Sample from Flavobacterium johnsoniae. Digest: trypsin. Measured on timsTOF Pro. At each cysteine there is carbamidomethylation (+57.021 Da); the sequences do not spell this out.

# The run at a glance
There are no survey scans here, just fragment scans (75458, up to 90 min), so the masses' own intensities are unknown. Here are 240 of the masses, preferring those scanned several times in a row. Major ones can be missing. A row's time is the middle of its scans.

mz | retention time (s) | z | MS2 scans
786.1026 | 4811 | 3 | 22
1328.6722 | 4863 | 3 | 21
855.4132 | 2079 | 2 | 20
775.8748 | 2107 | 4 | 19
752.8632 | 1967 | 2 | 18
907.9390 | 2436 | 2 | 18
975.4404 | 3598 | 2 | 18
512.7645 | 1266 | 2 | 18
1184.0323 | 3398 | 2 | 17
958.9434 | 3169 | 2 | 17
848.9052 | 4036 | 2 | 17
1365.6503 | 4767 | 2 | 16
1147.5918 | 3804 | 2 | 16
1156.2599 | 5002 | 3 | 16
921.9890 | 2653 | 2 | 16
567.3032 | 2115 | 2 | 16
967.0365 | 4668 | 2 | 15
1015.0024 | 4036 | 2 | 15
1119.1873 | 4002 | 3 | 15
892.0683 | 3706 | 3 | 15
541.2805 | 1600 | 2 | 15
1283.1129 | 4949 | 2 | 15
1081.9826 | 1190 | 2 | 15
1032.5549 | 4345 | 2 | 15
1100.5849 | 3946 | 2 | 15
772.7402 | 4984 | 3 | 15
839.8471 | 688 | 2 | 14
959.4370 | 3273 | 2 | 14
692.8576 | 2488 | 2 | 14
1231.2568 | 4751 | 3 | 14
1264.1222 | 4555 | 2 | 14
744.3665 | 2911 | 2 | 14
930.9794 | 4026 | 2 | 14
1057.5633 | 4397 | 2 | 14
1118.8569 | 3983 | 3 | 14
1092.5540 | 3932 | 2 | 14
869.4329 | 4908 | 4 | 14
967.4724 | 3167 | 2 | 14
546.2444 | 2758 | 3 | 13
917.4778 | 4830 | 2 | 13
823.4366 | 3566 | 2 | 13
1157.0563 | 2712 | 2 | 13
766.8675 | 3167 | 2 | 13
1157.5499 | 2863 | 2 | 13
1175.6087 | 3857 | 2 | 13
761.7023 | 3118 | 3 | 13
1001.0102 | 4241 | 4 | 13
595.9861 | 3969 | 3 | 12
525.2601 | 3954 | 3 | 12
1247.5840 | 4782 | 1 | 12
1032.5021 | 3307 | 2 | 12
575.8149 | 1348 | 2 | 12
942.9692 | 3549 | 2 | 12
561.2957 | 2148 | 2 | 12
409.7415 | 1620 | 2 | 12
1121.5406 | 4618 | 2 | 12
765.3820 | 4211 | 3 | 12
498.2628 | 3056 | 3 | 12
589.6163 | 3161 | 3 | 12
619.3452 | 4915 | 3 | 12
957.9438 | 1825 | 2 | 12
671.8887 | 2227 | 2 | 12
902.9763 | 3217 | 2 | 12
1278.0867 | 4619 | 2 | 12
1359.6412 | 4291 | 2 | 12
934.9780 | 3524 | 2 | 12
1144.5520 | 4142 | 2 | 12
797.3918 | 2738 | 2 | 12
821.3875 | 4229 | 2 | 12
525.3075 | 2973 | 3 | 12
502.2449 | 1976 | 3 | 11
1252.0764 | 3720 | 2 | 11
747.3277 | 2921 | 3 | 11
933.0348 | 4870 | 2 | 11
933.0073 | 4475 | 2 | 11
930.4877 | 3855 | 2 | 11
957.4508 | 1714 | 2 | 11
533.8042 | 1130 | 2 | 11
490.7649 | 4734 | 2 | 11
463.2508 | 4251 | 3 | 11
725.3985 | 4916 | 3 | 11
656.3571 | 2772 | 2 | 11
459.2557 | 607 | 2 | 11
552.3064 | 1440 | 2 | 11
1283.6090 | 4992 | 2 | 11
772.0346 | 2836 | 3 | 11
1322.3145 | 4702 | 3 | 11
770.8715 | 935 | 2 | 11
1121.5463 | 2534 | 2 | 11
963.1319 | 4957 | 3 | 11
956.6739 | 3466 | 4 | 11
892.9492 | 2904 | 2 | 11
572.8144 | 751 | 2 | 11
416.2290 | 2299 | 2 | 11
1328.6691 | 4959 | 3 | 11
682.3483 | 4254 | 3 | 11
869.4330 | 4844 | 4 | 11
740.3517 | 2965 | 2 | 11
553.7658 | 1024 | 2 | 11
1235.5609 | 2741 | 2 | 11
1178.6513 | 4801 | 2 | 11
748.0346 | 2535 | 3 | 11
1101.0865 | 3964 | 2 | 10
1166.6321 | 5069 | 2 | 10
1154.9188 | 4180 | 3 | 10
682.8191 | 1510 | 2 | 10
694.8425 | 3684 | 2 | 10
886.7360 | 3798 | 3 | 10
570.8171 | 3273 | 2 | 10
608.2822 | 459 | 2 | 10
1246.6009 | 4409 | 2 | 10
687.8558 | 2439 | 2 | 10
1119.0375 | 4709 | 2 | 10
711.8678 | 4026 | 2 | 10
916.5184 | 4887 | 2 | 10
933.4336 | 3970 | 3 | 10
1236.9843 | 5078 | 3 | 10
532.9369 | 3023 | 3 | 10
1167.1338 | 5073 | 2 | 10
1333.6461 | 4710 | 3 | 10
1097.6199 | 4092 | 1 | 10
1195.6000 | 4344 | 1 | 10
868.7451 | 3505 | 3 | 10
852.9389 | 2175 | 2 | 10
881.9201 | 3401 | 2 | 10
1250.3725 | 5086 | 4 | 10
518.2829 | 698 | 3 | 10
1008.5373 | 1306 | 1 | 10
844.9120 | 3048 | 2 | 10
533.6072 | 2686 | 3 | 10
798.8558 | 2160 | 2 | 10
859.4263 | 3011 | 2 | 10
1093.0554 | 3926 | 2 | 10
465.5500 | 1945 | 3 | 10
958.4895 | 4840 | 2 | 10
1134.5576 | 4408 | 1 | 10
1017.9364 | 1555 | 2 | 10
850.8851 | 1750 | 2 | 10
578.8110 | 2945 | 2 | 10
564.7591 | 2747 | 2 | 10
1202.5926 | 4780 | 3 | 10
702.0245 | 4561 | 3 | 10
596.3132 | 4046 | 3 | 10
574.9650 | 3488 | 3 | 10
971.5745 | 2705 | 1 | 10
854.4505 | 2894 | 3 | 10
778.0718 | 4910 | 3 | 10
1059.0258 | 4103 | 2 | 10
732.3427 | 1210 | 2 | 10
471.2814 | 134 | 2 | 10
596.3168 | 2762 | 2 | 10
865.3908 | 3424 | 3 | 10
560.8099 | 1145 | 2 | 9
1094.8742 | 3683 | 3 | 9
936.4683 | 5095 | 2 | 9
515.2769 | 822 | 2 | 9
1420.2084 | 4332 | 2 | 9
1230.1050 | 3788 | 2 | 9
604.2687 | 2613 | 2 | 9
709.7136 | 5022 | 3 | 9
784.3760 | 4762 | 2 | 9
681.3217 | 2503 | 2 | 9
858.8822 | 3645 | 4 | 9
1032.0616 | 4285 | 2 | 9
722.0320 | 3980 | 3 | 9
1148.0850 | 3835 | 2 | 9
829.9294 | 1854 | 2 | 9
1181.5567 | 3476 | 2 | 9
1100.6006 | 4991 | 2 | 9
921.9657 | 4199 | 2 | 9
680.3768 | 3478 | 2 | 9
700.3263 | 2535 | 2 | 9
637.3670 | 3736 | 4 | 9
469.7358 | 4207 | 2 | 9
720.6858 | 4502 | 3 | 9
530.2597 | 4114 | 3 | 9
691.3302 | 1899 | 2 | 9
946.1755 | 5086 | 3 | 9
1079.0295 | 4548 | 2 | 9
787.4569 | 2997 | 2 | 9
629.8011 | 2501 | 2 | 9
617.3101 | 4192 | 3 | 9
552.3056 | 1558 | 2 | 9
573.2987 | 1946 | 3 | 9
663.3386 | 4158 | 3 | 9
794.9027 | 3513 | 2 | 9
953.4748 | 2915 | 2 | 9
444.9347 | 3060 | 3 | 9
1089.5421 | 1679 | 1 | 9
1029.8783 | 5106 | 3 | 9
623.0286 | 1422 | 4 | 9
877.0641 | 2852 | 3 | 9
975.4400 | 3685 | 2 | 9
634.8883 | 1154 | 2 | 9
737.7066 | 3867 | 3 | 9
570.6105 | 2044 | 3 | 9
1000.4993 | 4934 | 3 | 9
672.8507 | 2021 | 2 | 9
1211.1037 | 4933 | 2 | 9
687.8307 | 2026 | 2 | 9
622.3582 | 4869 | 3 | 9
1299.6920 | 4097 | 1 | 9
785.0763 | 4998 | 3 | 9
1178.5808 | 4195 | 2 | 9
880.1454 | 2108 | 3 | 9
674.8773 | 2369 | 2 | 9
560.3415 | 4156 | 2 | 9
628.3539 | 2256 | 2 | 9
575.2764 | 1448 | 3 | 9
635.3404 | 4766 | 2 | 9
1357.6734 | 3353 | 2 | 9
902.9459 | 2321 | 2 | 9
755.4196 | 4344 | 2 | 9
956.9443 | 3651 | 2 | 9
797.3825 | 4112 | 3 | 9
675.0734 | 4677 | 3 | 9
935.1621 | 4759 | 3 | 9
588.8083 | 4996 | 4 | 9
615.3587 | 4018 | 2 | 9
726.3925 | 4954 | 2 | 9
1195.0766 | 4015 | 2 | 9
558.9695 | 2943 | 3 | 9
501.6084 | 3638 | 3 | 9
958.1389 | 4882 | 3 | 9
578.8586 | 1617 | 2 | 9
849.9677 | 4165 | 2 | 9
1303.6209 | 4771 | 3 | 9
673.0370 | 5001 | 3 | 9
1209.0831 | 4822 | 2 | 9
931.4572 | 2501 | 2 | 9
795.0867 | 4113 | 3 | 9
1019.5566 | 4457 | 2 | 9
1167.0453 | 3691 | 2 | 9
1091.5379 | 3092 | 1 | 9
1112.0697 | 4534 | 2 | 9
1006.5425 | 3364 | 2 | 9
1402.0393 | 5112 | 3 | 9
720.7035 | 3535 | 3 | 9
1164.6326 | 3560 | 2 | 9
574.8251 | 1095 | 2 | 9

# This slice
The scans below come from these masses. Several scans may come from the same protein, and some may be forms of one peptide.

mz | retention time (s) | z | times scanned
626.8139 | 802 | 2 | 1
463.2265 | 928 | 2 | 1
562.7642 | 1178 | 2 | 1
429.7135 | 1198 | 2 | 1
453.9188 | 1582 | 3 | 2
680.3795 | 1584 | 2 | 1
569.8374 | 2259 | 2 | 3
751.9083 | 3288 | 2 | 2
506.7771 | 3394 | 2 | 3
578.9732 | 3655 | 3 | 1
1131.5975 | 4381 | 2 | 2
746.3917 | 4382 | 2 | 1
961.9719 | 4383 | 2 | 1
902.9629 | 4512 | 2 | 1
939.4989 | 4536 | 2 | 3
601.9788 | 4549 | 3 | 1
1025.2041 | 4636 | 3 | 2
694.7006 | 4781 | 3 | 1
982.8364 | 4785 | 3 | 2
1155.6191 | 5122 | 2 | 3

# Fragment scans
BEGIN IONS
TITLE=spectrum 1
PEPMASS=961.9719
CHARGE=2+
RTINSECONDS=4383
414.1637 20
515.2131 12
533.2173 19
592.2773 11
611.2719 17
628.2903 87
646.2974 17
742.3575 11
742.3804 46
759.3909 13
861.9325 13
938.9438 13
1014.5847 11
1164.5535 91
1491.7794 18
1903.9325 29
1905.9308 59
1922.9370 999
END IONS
Ion assignments: 1164.5535 -> y10, 1491.7794 -> y13 +TII, 533.2173 -> b5, 646.2974 -> b6 +I, 759.3909 -> b7 +I, 414.1637 -> b4-18, 515.2131 -> b5-18, 628.2903 -> b6-18, 742.3575 -> b7-17, 1922.9370 -> precursor
Sequence: NSTETIIPDVSKDDFNK
Certainty: highly likely
Source protein: Outer membrane efflux protein (Fjoh_2733, A5FGB1)

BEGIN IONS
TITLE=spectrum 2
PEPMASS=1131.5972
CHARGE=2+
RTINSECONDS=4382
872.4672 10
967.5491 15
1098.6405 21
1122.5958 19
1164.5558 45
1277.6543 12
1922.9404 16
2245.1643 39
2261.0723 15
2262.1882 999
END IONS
Relative to scan 1, the neutral mass is about 339.25 Da heavier. Shared peaks include that scan's y10. Shifted by that mass: that scan's b5 to 872.4672 (b8 here), b7 to 1098.6405 (b10 here).
Ion assignments: 1164.5558 -> y10, 1277.6543 -> y11 +I, 1922.9404 -> y17, 872.4672 -> b8, 1098.6405 -> b10 +II, 967.5491 -> b9-18, 1122.5958 -> precursor-18(2+), 2262.1882 -> precursor
Sequence: LLLNSTETIIPDVSKDDFNK
Certainty: about even
Source protein: Outer membrane efflux protein (Fjoh_2733, A5FGB1), if the peptide is right

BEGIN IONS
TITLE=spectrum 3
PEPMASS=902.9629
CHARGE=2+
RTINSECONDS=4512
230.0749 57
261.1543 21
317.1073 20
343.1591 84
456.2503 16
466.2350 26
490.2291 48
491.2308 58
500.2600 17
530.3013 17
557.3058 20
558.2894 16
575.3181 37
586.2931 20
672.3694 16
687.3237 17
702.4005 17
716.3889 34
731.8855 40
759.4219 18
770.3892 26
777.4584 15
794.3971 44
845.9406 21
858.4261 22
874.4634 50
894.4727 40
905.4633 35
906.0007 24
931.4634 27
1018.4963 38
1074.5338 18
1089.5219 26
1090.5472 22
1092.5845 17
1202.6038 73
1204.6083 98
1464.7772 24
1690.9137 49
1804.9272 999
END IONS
Ion assignments: 794.3971 -> y7, 931.4634 -> y8 +H, 466.2350 -> y8(2+), 1018.4963 -> y9 +S, 1089.5219 -> y10 +A, 1202.6038 -> y11 +L, 731.8855 -> y13(2+) +FL, 1690.9137 -> y15 +N(+0.98)L, 845.9406 -> y15(2+), 230.0749 -> b2 +NN(+0.98), 343.1591 -> b3 +L, 490.2291 -> b4 +F, 716.3889 -> b6 +LL, 874.4634 -> b8 +AS, 586.2931 -> b5-17, 1804.9272 -> precursor
Sequence: NN(+0.98)LFLLASHYNIDAAK
Certainty: highly likely
Alternative assignments: N(+0.98)NLFLLASHYNIDAAK (less likely)
Source protein: Outer membrane efflux protein (Fjoh_2733, A5FGB1)

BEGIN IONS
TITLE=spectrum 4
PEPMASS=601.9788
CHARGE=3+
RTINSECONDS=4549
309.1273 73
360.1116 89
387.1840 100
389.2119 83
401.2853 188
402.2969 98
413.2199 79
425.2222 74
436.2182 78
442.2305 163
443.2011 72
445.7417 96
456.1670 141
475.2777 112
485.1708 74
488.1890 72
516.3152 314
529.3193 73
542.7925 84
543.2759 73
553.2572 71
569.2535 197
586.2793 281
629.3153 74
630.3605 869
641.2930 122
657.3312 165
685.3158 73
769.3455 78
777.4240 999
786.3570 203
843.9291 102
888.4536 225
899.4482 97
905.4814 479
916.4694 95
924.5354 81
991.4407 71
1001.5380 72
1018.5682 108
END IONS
Ion assignments: 401.2853 -> y3 +LLR, 516.3152 -> y4 +D, 630.3605 -> y5 +N, 777.4240 -> y6 +F, 389.2119 -> y6(2+), 905.4814 -> y7 +Q, 1018.5682 -> y8 +L, 586.2793 -> b5, 657.3312 -> b6 +A, 786.3570 -> b7 +E, 899.4482 -> b8 +L, 888.4536 -> y7-17, 1001.5380 -> y8-17, 456.1670 -> b4-17, 569.2535 -> b5-17, 769.3455 -> b7-17, 442.2305 -> internal EQLA
Sequence: TNEQLAELQFNDLLR
Certainty: almost certain
Source protein: Outer membrane efflux protein (Fjoh_2733, A5FGB1)

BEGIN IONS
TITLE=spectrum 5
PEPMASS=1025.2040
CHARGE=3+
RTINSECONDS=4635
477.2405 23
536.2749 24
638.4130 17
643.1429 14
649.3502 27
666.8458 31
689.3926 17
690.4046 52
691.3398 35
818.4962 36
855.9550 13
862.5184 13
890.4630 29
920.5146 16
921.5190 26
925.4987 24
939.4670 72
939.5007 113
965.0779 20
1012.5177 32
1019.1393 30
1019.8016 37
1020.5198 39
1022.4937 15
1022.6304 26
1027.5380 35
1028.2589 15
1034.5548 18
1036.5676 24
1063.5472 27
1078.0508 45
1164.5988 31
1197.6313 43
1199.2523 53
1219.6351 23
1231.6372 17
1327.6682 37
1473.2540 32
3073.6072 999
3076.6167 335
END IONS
Ion assignments: 536.2749 -> y4, 920.5146 -> y8, 1034.5548 -> y9 +N, 1197.6313 -> y10 +Y, 1473.2540 -> y26(2+), 477.2405 -> b4, 689.3926 -> b6 +VI, 1020.5198 -> b18(2+)
Sequence: KNYAVIKPTVNSDFEAVYNGILTNFQK
Certainty: highly likely
Source protein: Outer membrane efflux protein (Fjoh_2733, A5FGB1)

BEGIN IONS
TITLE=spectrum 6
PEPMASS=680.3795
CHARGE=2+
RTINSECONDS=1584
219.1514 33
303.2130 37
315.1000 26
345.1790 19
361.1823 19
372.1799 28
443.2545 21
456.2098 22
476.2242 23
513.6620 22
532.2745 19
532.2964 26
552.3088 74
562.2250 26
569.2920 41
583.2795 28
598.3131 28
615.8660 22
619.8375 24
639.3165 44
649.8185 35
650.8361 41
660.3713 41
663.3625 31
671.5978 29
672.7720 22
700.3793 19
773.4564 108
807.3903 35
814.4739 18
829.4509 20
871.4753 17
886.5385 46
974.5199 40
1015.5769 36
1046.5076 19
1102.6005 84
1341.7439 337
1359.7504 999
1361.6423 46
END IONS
Ion assignments: 303.2130 -> y2 +RK, 660.3713 -> y5 +EID, 773.4564 -> y6 +L, 886.5385 -> y7 +L, 1015.5769 -> y8 +E, 1102.6005 -> y9 +S, 615.8660 -> y10(2+) +K, 345.1790 -> b3 +EKS, 700.3793 -> b6 +ELL, 456.2098 -> b4-18, 569.2920 -> b5-18, 598.3131 -> b10-18(2+), 1359.7504 -> precursor
Sequence: EKSELLEIDRK
Certainty: almost certain
Source protein: Iron-regulated ABC transporter ATPase subunit SufC (SAMN05444388_101761, A0A1B2TYS2)

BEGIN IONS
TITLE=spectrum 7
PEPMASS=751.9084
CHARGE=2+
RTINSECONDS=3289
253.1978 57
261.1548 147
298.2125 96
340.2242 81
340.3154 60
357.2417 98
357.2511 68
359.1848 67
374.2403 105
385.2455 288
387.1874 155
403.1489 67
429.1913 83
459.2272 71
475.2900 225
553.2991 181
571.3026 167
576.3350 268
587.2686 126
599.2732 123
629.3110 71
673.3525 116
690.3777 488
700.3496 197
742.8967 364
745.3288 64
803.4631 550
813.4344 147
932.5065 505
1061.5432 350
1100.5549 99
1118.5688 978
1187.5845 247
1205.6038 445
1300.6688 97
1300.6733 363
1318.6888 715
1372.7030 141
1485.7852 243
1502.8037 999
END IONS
Ion assignments: 261.1548 -> y2 +NK, 374.2403 -> y3 +I, 475.2900 -> y4 +T, 576.3350 -> y5 +T, 690.3777 -> y6 +N, 803.4631 -> y7 +L, 932.5065 -> y8 +E, 1061.5432 -> y9 +E, 1118.5688 -> y10 +G, 1205.6038 -> y11 +S, 1318.6888 -> y12 +L, 298.2125 -> b3 +LAL, 385.2455 -> b4 +S, 571.3026 -> b6 +GE, 700.3496 -> b7 +E, 813.4344 -> b8 +L, 673.3525 -> y6-17, 1100.5549 -> y10-18, 1187.5845 -> y11-18, 1300.6733 -> y12-18, 1372.7030 -> y13-17, 553.2991 -> b6-18, 357.2511 -> a4, 742.8967 -> precursor-18(2+), 1502.8037 -> precursor, 387.1874 -> internal LSGE, 403.1489 -> internal SGEE
Sequence: LALSGEELNTTINK
Certainty: almost certain
Source protein: Outer membrane efflux protein (Fjoh_2733, A5FGB1)

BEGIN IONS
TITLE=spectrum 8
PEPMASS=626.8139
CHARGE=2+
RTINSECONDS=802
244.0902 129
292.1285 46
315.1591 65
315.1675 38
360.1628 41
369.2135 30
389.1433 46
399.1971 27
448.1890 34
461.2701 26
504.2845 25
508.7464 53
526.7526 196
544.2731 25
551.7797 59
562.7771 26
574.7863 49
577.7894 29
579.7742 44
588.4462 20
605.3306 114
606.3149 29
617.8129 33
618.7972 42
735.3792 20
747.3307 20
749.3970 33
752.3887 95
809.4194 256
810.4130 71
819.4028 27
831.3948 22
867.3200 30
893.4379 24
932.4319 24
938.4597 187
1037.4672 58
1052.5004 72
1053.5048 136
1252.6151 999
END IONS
Ion assignments: 461.2701 -> y4, 605.3306 -> y6 +SG, 752.3887 -> y7 +F, 809.4194 -> y8 +G, 938.4597 -> y9 +E, 1052.5004 -> y10 +N, 526.7526 -> y10(2+), 315.1675 -> b3 +SLN, 735.3792 -> y7-17, 574.7863 -> y11-17(2+), 617.8129 -> precursor-18(2+), 1252.6151 -> precursor, 292.1285 -> internal GFS
Sequence: SLNEGFSGGEKK
Certainty: almost certain
Source protein: Iron-regulated ABC transporter ATPase subunit SufC (SAMN05444388_101761, A0A1B2TYS2)

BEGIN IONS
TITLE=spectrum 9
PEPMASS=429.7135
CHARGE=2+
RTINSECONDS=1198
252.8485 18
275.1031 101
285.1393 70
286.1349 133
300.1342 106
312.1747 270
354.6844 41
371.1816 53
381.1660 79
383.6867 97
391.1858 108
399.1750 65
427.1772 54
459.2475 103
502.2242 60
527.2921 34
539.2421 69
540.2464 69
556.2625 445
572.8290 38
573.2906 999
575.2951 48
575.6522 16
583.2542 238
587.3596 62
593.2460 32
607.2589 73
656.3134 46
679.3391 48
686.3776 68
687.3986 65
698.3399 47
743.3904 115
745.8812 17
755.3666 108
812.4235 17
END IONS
Ion assignments: 312.1747 -> y2 +HR, 459.2475 -> y3 +F, 573.2906 -> y4 +N, 686.3776 -> y5 +L, 743.3904 -> y6 +G, 286.1349 -> b3 +DGL, 556.2625 -> y4-17, 399.1750 -> internal NFH
Sequence: DGLNFHR
Certainty: almost certain
Source protein: Peptidyl-prolyl cis-trans isomerase (Fjoh_2191, A5FHU6)

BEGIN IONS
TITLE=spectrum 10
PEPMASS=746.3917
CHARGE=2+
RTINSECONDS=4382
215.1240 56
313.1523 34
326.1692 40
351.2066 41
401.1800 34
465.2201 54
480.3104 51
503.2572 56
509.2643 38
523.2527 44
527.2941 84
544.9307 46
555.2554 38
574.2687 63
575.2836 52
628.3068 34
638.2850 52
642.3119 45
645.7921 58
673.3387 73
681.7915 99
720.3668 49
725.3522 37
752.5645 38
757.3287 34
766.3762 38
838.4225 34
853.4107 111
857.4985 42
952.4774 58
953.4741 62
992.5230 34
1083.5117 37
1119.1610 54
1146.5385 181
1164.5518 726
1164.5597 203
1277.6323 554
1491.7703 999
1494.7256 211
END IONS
Ion assignments: 523.2527 -> y4, 638.2850 -> y5 +D, 766.3762 -> y6 +K, 853.4107 -> y7 +S, 952.4774 -> y8 +V, 1164.5518 -> y10 +PD, 1277.6323 -> y11 +I, 673.3387 -> b12(2+), 1146.5385 -> y10-18, 574.2687 -> y10-17(2+), 1491.7703 -> precursor, 642.3119 -> internal PDVSKD, 953.4741 -> y8 M+1
Sequence: TIIPDVSKDDFNK
Certainty: almost certain
Source protein: Outer membrane efflux protein (Fjoh_2733, A5FGB1)

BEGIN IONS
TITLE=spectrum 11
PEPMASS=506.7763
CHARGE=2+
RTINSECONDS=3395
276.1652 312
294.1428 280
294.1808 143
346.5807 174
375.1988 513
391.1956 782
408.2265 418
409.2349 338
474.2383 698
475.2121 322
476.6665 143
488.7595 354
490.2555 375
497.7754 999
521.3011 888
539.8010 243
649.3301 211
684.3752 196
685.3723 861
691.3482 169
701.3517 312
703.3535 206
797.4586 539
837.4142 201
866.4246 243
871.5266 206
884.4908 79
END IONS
Ion assignments: 294.1808 -> y2 +FK, 408.2265 -> y3 +N, 684.3752 -> y5 +YL, 797.4586 -> y6 +L, 884.4908 -> y7 +S, 391.1956 -> y3-17, 474.2383 -> b4-18, 497.7754 -> precursor-18(2+)
Sequence: QSLYLNFK
Certainty: almost certain
Source protein: Outer membrane efflux protein (Fjoh_2733, A5FGB1)

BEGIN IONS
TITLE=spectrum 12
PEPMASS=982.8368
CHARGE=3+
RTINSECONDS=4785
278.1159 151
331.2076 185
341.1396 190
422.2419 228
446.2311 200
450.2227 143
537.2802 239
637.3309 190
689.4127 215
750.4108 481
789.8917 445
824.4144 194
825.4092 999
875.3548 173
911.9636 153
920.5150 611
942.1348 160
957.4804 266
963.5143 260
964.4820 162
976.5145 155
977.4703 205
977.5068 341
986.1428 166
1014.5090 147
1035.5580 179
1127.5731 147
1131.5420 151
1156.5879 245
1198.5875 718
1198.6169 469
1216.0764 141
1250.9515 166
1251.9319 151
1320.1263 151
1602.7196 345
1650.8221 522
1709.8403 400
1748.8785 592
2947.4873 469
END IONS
Ion assignments: 422.2419 -> y3 +FQK, 637.3309 -> y5 +TN, 750.4108 -> y6 +L, 920.5150 -> y8 +GI, 1035.5580 -> y9 +N(+0.98), 1198.6169 -> y10 +Y, 278.1159 -> b2 +NY, 789.8917 -> b14(2+), 825.4092 -> b15(2+) +A, 1748.8785 -> b16 +V
Sequence: NYAVIKPTVNSDFEAVYN(+0.98)GILTNFQK
Certainty: highly likely
Source protein: Outer membrane efflux protein (Fjoh_2733, A5FGB1)

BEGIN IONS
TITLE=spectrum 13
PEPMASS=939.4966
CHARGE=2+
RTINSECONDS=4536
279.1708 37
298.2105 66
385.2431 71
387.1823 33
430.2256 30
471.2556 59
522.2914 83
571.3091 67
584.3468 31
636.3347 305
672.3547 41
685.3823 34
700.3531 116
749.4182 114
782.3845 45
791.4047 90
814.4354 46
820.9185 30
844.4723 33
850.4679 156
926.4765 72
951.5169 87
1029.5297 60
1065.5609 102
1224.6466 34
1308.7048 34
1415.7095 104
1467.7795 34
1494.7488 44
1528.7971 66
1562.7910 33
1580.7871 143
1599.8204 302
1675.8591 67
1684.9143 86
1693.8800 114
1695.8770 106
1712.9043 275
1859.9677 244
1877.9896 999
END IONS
Against scan 7, the neutral mass is about 375.18 Da heavier. The peaks in common include that scan's b3, b4, b6 and b7. Shifted by that mass: scan 7's y2 to 636.3347 (y5 here), y3 to 749.4182 (y6 here), y4 to 850.4679 (y7 here), y5 to 951.5169 (y8 here), y6 to 1065.5609 (y9 here).
Ion assignments: 279.1708 -> y2 +LF, 522.2914 -> y4 +KD, 636.3347 -> y5 +N, 749.4182 -> y6 +I, 850.4679 -> y7 +T, 951.5169 -> y8 +T, 1065.5609 -> y9 +N, 1580.7871 -> y14, 1693.8800 -> y15 +L, 298.2105 -> b3 +LAL, 385.2431 -> b4 +S, 571.3091 -> b6 +GE, 700.3531 -> b7 +E, 1599.8204 -> b15, 1712.9043 -> b16 +L, 1562.7910 -> y14-18, 782.3845 -> y14-17(2+), 1675.8591 -> y15-18, 1224.6466 -> b12-18, 1467.7795 -> b14-17, 791.4047 -> b15-18(2+), 1695.8770 -> b16-17, 672.3547 -> a7, 1684.9143 -> a16, 1877.9896 -> precursor, 471.2556 -> internal INKD
Sequence: LALSGEELNTTINKDLF
Certainty: almost certain
Source protein: Outer membrane efflux protein (Fjoh_2733, A5FGB1)

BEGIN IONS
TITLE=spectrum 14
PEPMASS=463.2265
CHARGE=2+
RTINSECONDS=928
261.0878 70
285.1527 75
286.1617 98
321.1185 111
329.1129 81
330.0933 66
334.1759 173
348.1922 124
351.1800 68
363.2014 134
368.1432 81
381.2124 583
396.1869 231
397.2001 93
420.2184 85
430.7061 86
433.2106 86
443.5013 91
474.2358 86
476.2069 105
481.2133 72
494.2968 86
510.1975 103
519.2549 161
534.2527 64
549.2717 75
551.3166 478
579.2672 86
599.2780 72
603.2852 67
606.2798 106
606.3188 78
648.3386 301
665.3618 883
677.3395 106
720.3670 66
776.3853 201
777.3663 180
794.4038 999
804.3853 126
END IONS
Ion assignments: 381.2124 -> y3 +YAK, 494.2968 -> y4 +I, 551.3166 -> y5 +G, 665.3618 -> y6 +N, 794.4038 -> y7 +E, 261.0878 -> b2 +ME, 363.2014 -> y3-18, 648.3386 -> y6-17, 776.3853 -> y7-18, 285.1527 -> internal NGI, 334.1759 -> internal GIY, 348.1922 -> internal IYA
Sequence: MENGIYAK
Certainty: almost certain
Source protein: Peptidyl-prolyl cis-trans isomerase (Fjoh_2191, A5FHU6)

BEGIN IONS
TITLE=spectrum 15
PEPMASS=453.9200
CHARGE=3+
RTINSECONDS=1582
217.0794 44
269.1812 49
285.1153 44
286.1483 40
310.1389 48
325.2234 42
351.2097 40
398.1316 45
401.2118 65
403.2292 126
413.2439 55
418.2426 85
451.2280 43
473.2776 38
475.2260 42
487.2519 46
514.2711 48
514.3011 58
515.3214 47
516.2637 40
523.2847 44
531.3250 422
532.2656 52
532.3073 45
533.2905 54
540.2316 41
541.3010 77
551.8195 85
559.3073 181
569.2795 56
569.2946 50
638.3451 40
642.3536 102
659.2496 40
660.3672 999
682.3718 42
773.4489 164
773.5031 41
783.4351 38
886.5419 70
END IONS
The same neutral mass as scan 6, at another charge and at about the same time. The peaks in common include scan 6's y5, y6 and y7.
Ion assignments: 418.2426 -> y3 +DRK, 531.3250 -> y4 +I, 660.3672 -> y5 +E, 773.4489 -> y6 +L, 886.5419 -> y7 +L, 551.8195 -> y9(2+) +SE, 401.2118 -> y3-17, 514.3011 -> y4-17, 642.3536 -> y5-18, 569.2946 -> b5-18, 682.3718 -> b6-18
Sequence: EKSELLEIDRK
Certainty: almost certain
Source protein: Iron-regulated ABC transporter ATPase subunit SufC (SAMN05444388_101761, A0A1B2TYS2)

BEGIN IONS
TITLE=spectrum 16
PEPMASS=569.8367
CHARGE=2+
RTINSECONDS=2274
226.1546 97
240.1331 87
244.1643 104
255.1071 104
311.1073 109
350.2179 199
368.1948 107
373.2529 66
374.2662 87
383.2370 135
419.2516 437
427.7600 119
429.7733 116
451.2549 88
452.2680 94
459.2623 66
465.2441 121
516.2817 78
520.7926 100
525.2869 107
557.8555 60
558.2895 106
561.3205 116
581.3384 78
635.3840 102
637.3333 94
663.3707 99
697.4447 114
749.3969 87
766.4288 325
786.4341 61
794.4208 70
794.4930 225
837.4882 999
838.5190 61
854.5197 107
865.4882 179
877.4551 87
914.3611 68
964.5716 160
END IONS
Ion assignments: 373.2529 -> y3 +VVR, 854.5197 -> y7, 427.7600 -> y7(2+), 766.4288 -> b7, 865.4882 -> b8 +V, 964.5716 -> b9 +V, 837.4882 -> y7-17, 419.2516 -> y7-17(2+), 749.3969 -> b7-17, 561.3205 -> precursor-17(2+), 581.3384 -> internal PLRDV
Sequence: GNIPLRDVVR
Certainty: highly likely
Source protein: Outer membrane efflux protein (Fjoh_2733, A5FGB1)

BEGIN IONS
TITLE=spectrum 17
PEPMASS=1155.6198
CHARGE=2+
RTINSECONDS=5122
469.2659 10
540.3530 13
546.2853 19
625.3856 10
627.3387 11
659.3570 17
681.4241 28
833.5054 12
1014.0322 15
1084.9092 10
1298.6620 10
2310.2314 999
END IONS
Ion assignments: 546.2853 -> y5, 1014.0322 -> y19(2+), 681.4241 -> b7, 2310.2314 -> precursor
Sequence: LGIGQVIEGWDEGIALLQVGDK
Certainty: about even
Source protein: Peptidyl-prolyl cis-trans isomerase (Fjoh_2191, A5FHU6), if the peptide is right

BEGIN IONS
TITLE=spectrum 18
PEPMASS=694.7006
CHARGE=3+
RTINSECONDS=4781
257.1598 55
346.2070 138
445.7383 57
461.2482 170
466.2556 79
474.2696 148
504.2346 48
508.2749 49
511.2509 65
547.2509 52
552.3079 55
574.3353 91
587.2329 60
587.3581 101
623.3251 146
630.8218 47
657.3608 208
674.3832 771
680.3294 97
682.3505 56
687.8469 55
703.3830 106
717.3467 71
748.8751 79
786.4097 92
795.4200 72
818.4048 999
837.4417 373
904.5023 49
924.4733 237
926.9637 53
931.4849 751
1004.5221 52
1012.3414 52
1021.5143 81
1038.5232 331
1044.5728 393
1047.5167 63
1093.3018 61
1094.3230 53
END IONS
Ion assignments: 346.2070 -> y3 +AQK, 474.2696 -> y4 +Q, 587.3581 -> y5 +I, 674.3832 -> y6 +S, 837.4417 -> y7 +Y, 924.4733 -> y8 +S, 1038.5232 -> y9 +N, 461.2482 -> b4, 574.3353 -> b5 +I, 703.3830 -> b6 +E, 818.4048 -> b7 +D, 931.4849 -> b8 +L, 466.2556 -> b8(2+), 1044.5728 -> b9 +I, 623.3251 -> b11(2+) +NS, 257.1598 -> y2-18, 657.3608 -> y6-17, 1021.5143 -> y9-17, 511.2509 -> y9-17(2+)
Sequence: (-17.03)-QLVHIEDLINSYSIQAQK
Certainty: almost certain
Source protein: Outer membrane efflux protein (Fjoh_2733, A5FGB1)

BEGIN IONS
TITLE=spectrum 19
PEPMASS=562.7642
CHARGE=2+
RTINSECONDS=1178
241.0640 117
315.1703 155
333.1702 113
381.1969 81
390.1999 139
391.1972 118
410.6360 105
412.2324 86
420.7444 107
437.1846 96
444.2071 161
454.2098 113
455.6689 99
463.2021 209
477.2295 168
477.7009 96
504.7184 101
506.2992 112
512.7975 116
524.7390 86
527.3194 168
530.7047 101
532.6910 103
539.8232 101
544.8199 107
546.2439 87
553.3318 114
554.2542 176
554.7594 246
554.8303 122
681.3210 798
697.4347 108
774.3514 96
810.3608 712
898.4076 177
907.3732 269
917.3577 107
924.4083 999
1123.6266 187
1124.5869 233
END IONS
Compared with scan 8, the neutral mass is about 128.10 Da lighter. Recurring here: scan 8's b3. Moved by the same mass: that scan's y6 to 477.2295 (y5 here), y8 to 681.3210 (y7 here), y9 to 810.3608 (y8 here), y10 to 924.4083 (y9 here).
Ion assignments: 390.1999 -> y4, 477.2295 -> y5 +S, 681.3210 -> y7 +GF, 810.3608 -> y8 +E, 924.4083 -> y9 +N, 315.1703 -> b3 +SLN, 444.2071 -> b4 +E, 907.3732 -> y9-17, 774.3514 -> b8-18, 554.2542 -> precursor-17(2+)
Sequence: SLNEGFSGGEK
Certainty: almost certain
Source protein: Iron-regulated ABC transporter ATPase subunit SufC (SAMN05444388_101761, A0A1B2TYS2)

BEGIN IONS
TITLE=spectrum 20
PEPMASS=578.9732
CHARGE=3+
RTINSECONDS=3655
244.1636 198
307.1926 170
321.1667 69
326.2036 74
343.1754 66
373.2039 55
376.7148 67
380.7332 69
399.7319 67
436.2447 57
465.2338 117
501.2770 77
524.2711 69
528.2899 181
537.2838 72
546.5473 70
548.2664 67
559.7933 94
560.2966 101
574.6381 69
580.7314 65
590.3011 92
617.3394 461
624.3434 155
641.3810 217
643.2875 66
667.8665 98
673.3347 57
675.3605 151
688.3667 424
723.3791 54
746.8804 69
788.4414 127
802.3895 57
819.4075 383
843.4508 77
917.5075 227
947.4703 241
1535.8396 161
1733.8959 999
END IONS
Ion assignments: 244.1636 -> y2 +PK, 373.2039 -> y3 +E, 617.3394 -> y5 +ML, 688.3667 -> y6 +A, 819.4075 -> y7 +M, 947.4703 -> y8 +Q, 528.2899 -> b4, 641.3810 -> b5 +I, 788.4414 -> b6 +F, 524.2711 -> b8(2+) +QM, 559.7933 -> b9(2+) +A, 802.3895 -> y7-17, 465.2338 -> y8-18(2+), 624.3434 -> b5-17, 673.3347 -> b11-17(2+), 560.2966 -> b9(2+) M+1
Sequence: KRNEIFQMAMLEPK
Certainty: almost certain
Source protein: Iron-regulated ABC transporter ATPase subunit SufC (SAMN05444388_101761, A0A1B2TYS2)

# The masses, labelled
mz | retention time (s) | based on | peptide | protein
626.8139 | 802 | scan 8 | SLNEGFSGGEKK | Iron-regulated ABC transporter ATPase subunit SufC (A0A1B2TYS2)
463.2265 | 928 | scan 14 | MENGIYAK | Peptidyl-prolyl cis-trans isomerase (A5FHU6)
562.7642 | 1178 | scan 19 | SLNEGFSGGEK | Iron-regulated ABC transporter ATPase subunit SufC (A0A1B2TYS2)
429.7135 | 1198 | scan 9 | DGLNFHR | Peptidyl-prolyl cis-trans isomerase (A5FHU6)
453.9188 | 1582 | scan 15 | EKSELLEIDRK | Iron-regulated ABC transporter ATPase subunit SufC (A0A1B2TYS2)
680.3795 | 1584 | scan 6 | EKSELLEIDRK | Iron-regulated ABC transporter ATPase subunit SufC (A0A1B2TYS2)
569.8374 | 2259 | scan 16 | GNIPLRDVVR | Outer membrane efflux protein (A5FGB1)
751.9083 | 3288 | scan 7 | LALSGEELNTTINK | Outer membrane efflux protein (A5FGB1)
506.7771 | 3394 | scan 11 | QSLYLNFK | Outer membrane efflux protein (A5FGB1)
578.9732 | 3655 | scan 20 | KRNEIFQMAMLEPK | Iron-regulated ABC transporter ATPase subunit SufC (A0A1B2TYS2)
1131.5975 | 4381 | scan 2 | LLLNSTETIIPDVSKDDFNK (uncertain) | Outer membrane efflux protein (A5FGB1), if the peptide is right
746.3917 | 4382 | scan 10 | TIIPDVSKDDFNK | Outer membrane efflux protein (A5FGB1)
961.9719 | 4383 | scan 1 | NSTETIIPDVSKDDFNK | Outer membrane efflux protein (A5FGB1)
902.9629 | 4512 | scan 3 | NN(+0.98)LFLLASHYNIDAAK (site uncertain) | Outer membrane efflux protein (A5FGB1)
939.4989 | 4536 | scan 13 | LALSGEELNTTINKDLF | Outer membrane efflux protein (A5FGB1)
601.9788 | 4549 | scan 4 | TNEQLAELQFNDLLR | Outer membrane efflux protein (A5FGB1)
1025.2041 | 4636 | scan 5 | KNYAVIKPTVNSDFEAVYNGILTNFQK | Outer membrane efflux protein (A5FGB1)
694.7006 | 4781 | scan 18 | (-17.03)-QLVHIEDLINSYSIQAQK | Outer membrane efflux protein (A5FGB1)
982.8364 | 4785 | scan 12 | NYAVIKPTVNSDFEAVYN(+0.98)GILTNFQK | Outer membrane efflux protein (A5FGB1)
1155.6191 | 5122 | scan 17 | LGIGQVIEGWDEGIALLQVGDK (uncertain) | Peptidyl-prolyl cis-trans isomerase (A5FHU6), if the peptide is right

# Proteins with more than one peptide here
- Scans 1, 3, 4, 5, 7, 10, 11, 12, 13, 16 and 18: 11 peptides of Outer membrane efflux protein (Fjoh_2733, A5FGB1). These scans cover residues 35-50, 110-124, 150-177, 179-186, 208-224, 344-370 and 399-415 of its 415 residues. Scan 2 may belong here too.
- Scans 6, 8, 15, 19 and 20: 4 peptides of Iron-regulated ABC transporter ATPase subunit SufC (SAMN05444388_101761, A0A1B2TYS2). These scans cover residues 126-136 and 141-165 of its 248 residues.
- Scans 9 and 14: 2 peptides of Peptidyl-prolyl cis-trans isomerase (Fjoh_2191, A5FHU6). These scans cover residues 1-8 and 53-59 of its 310 residues. Scan 17 may belong here too.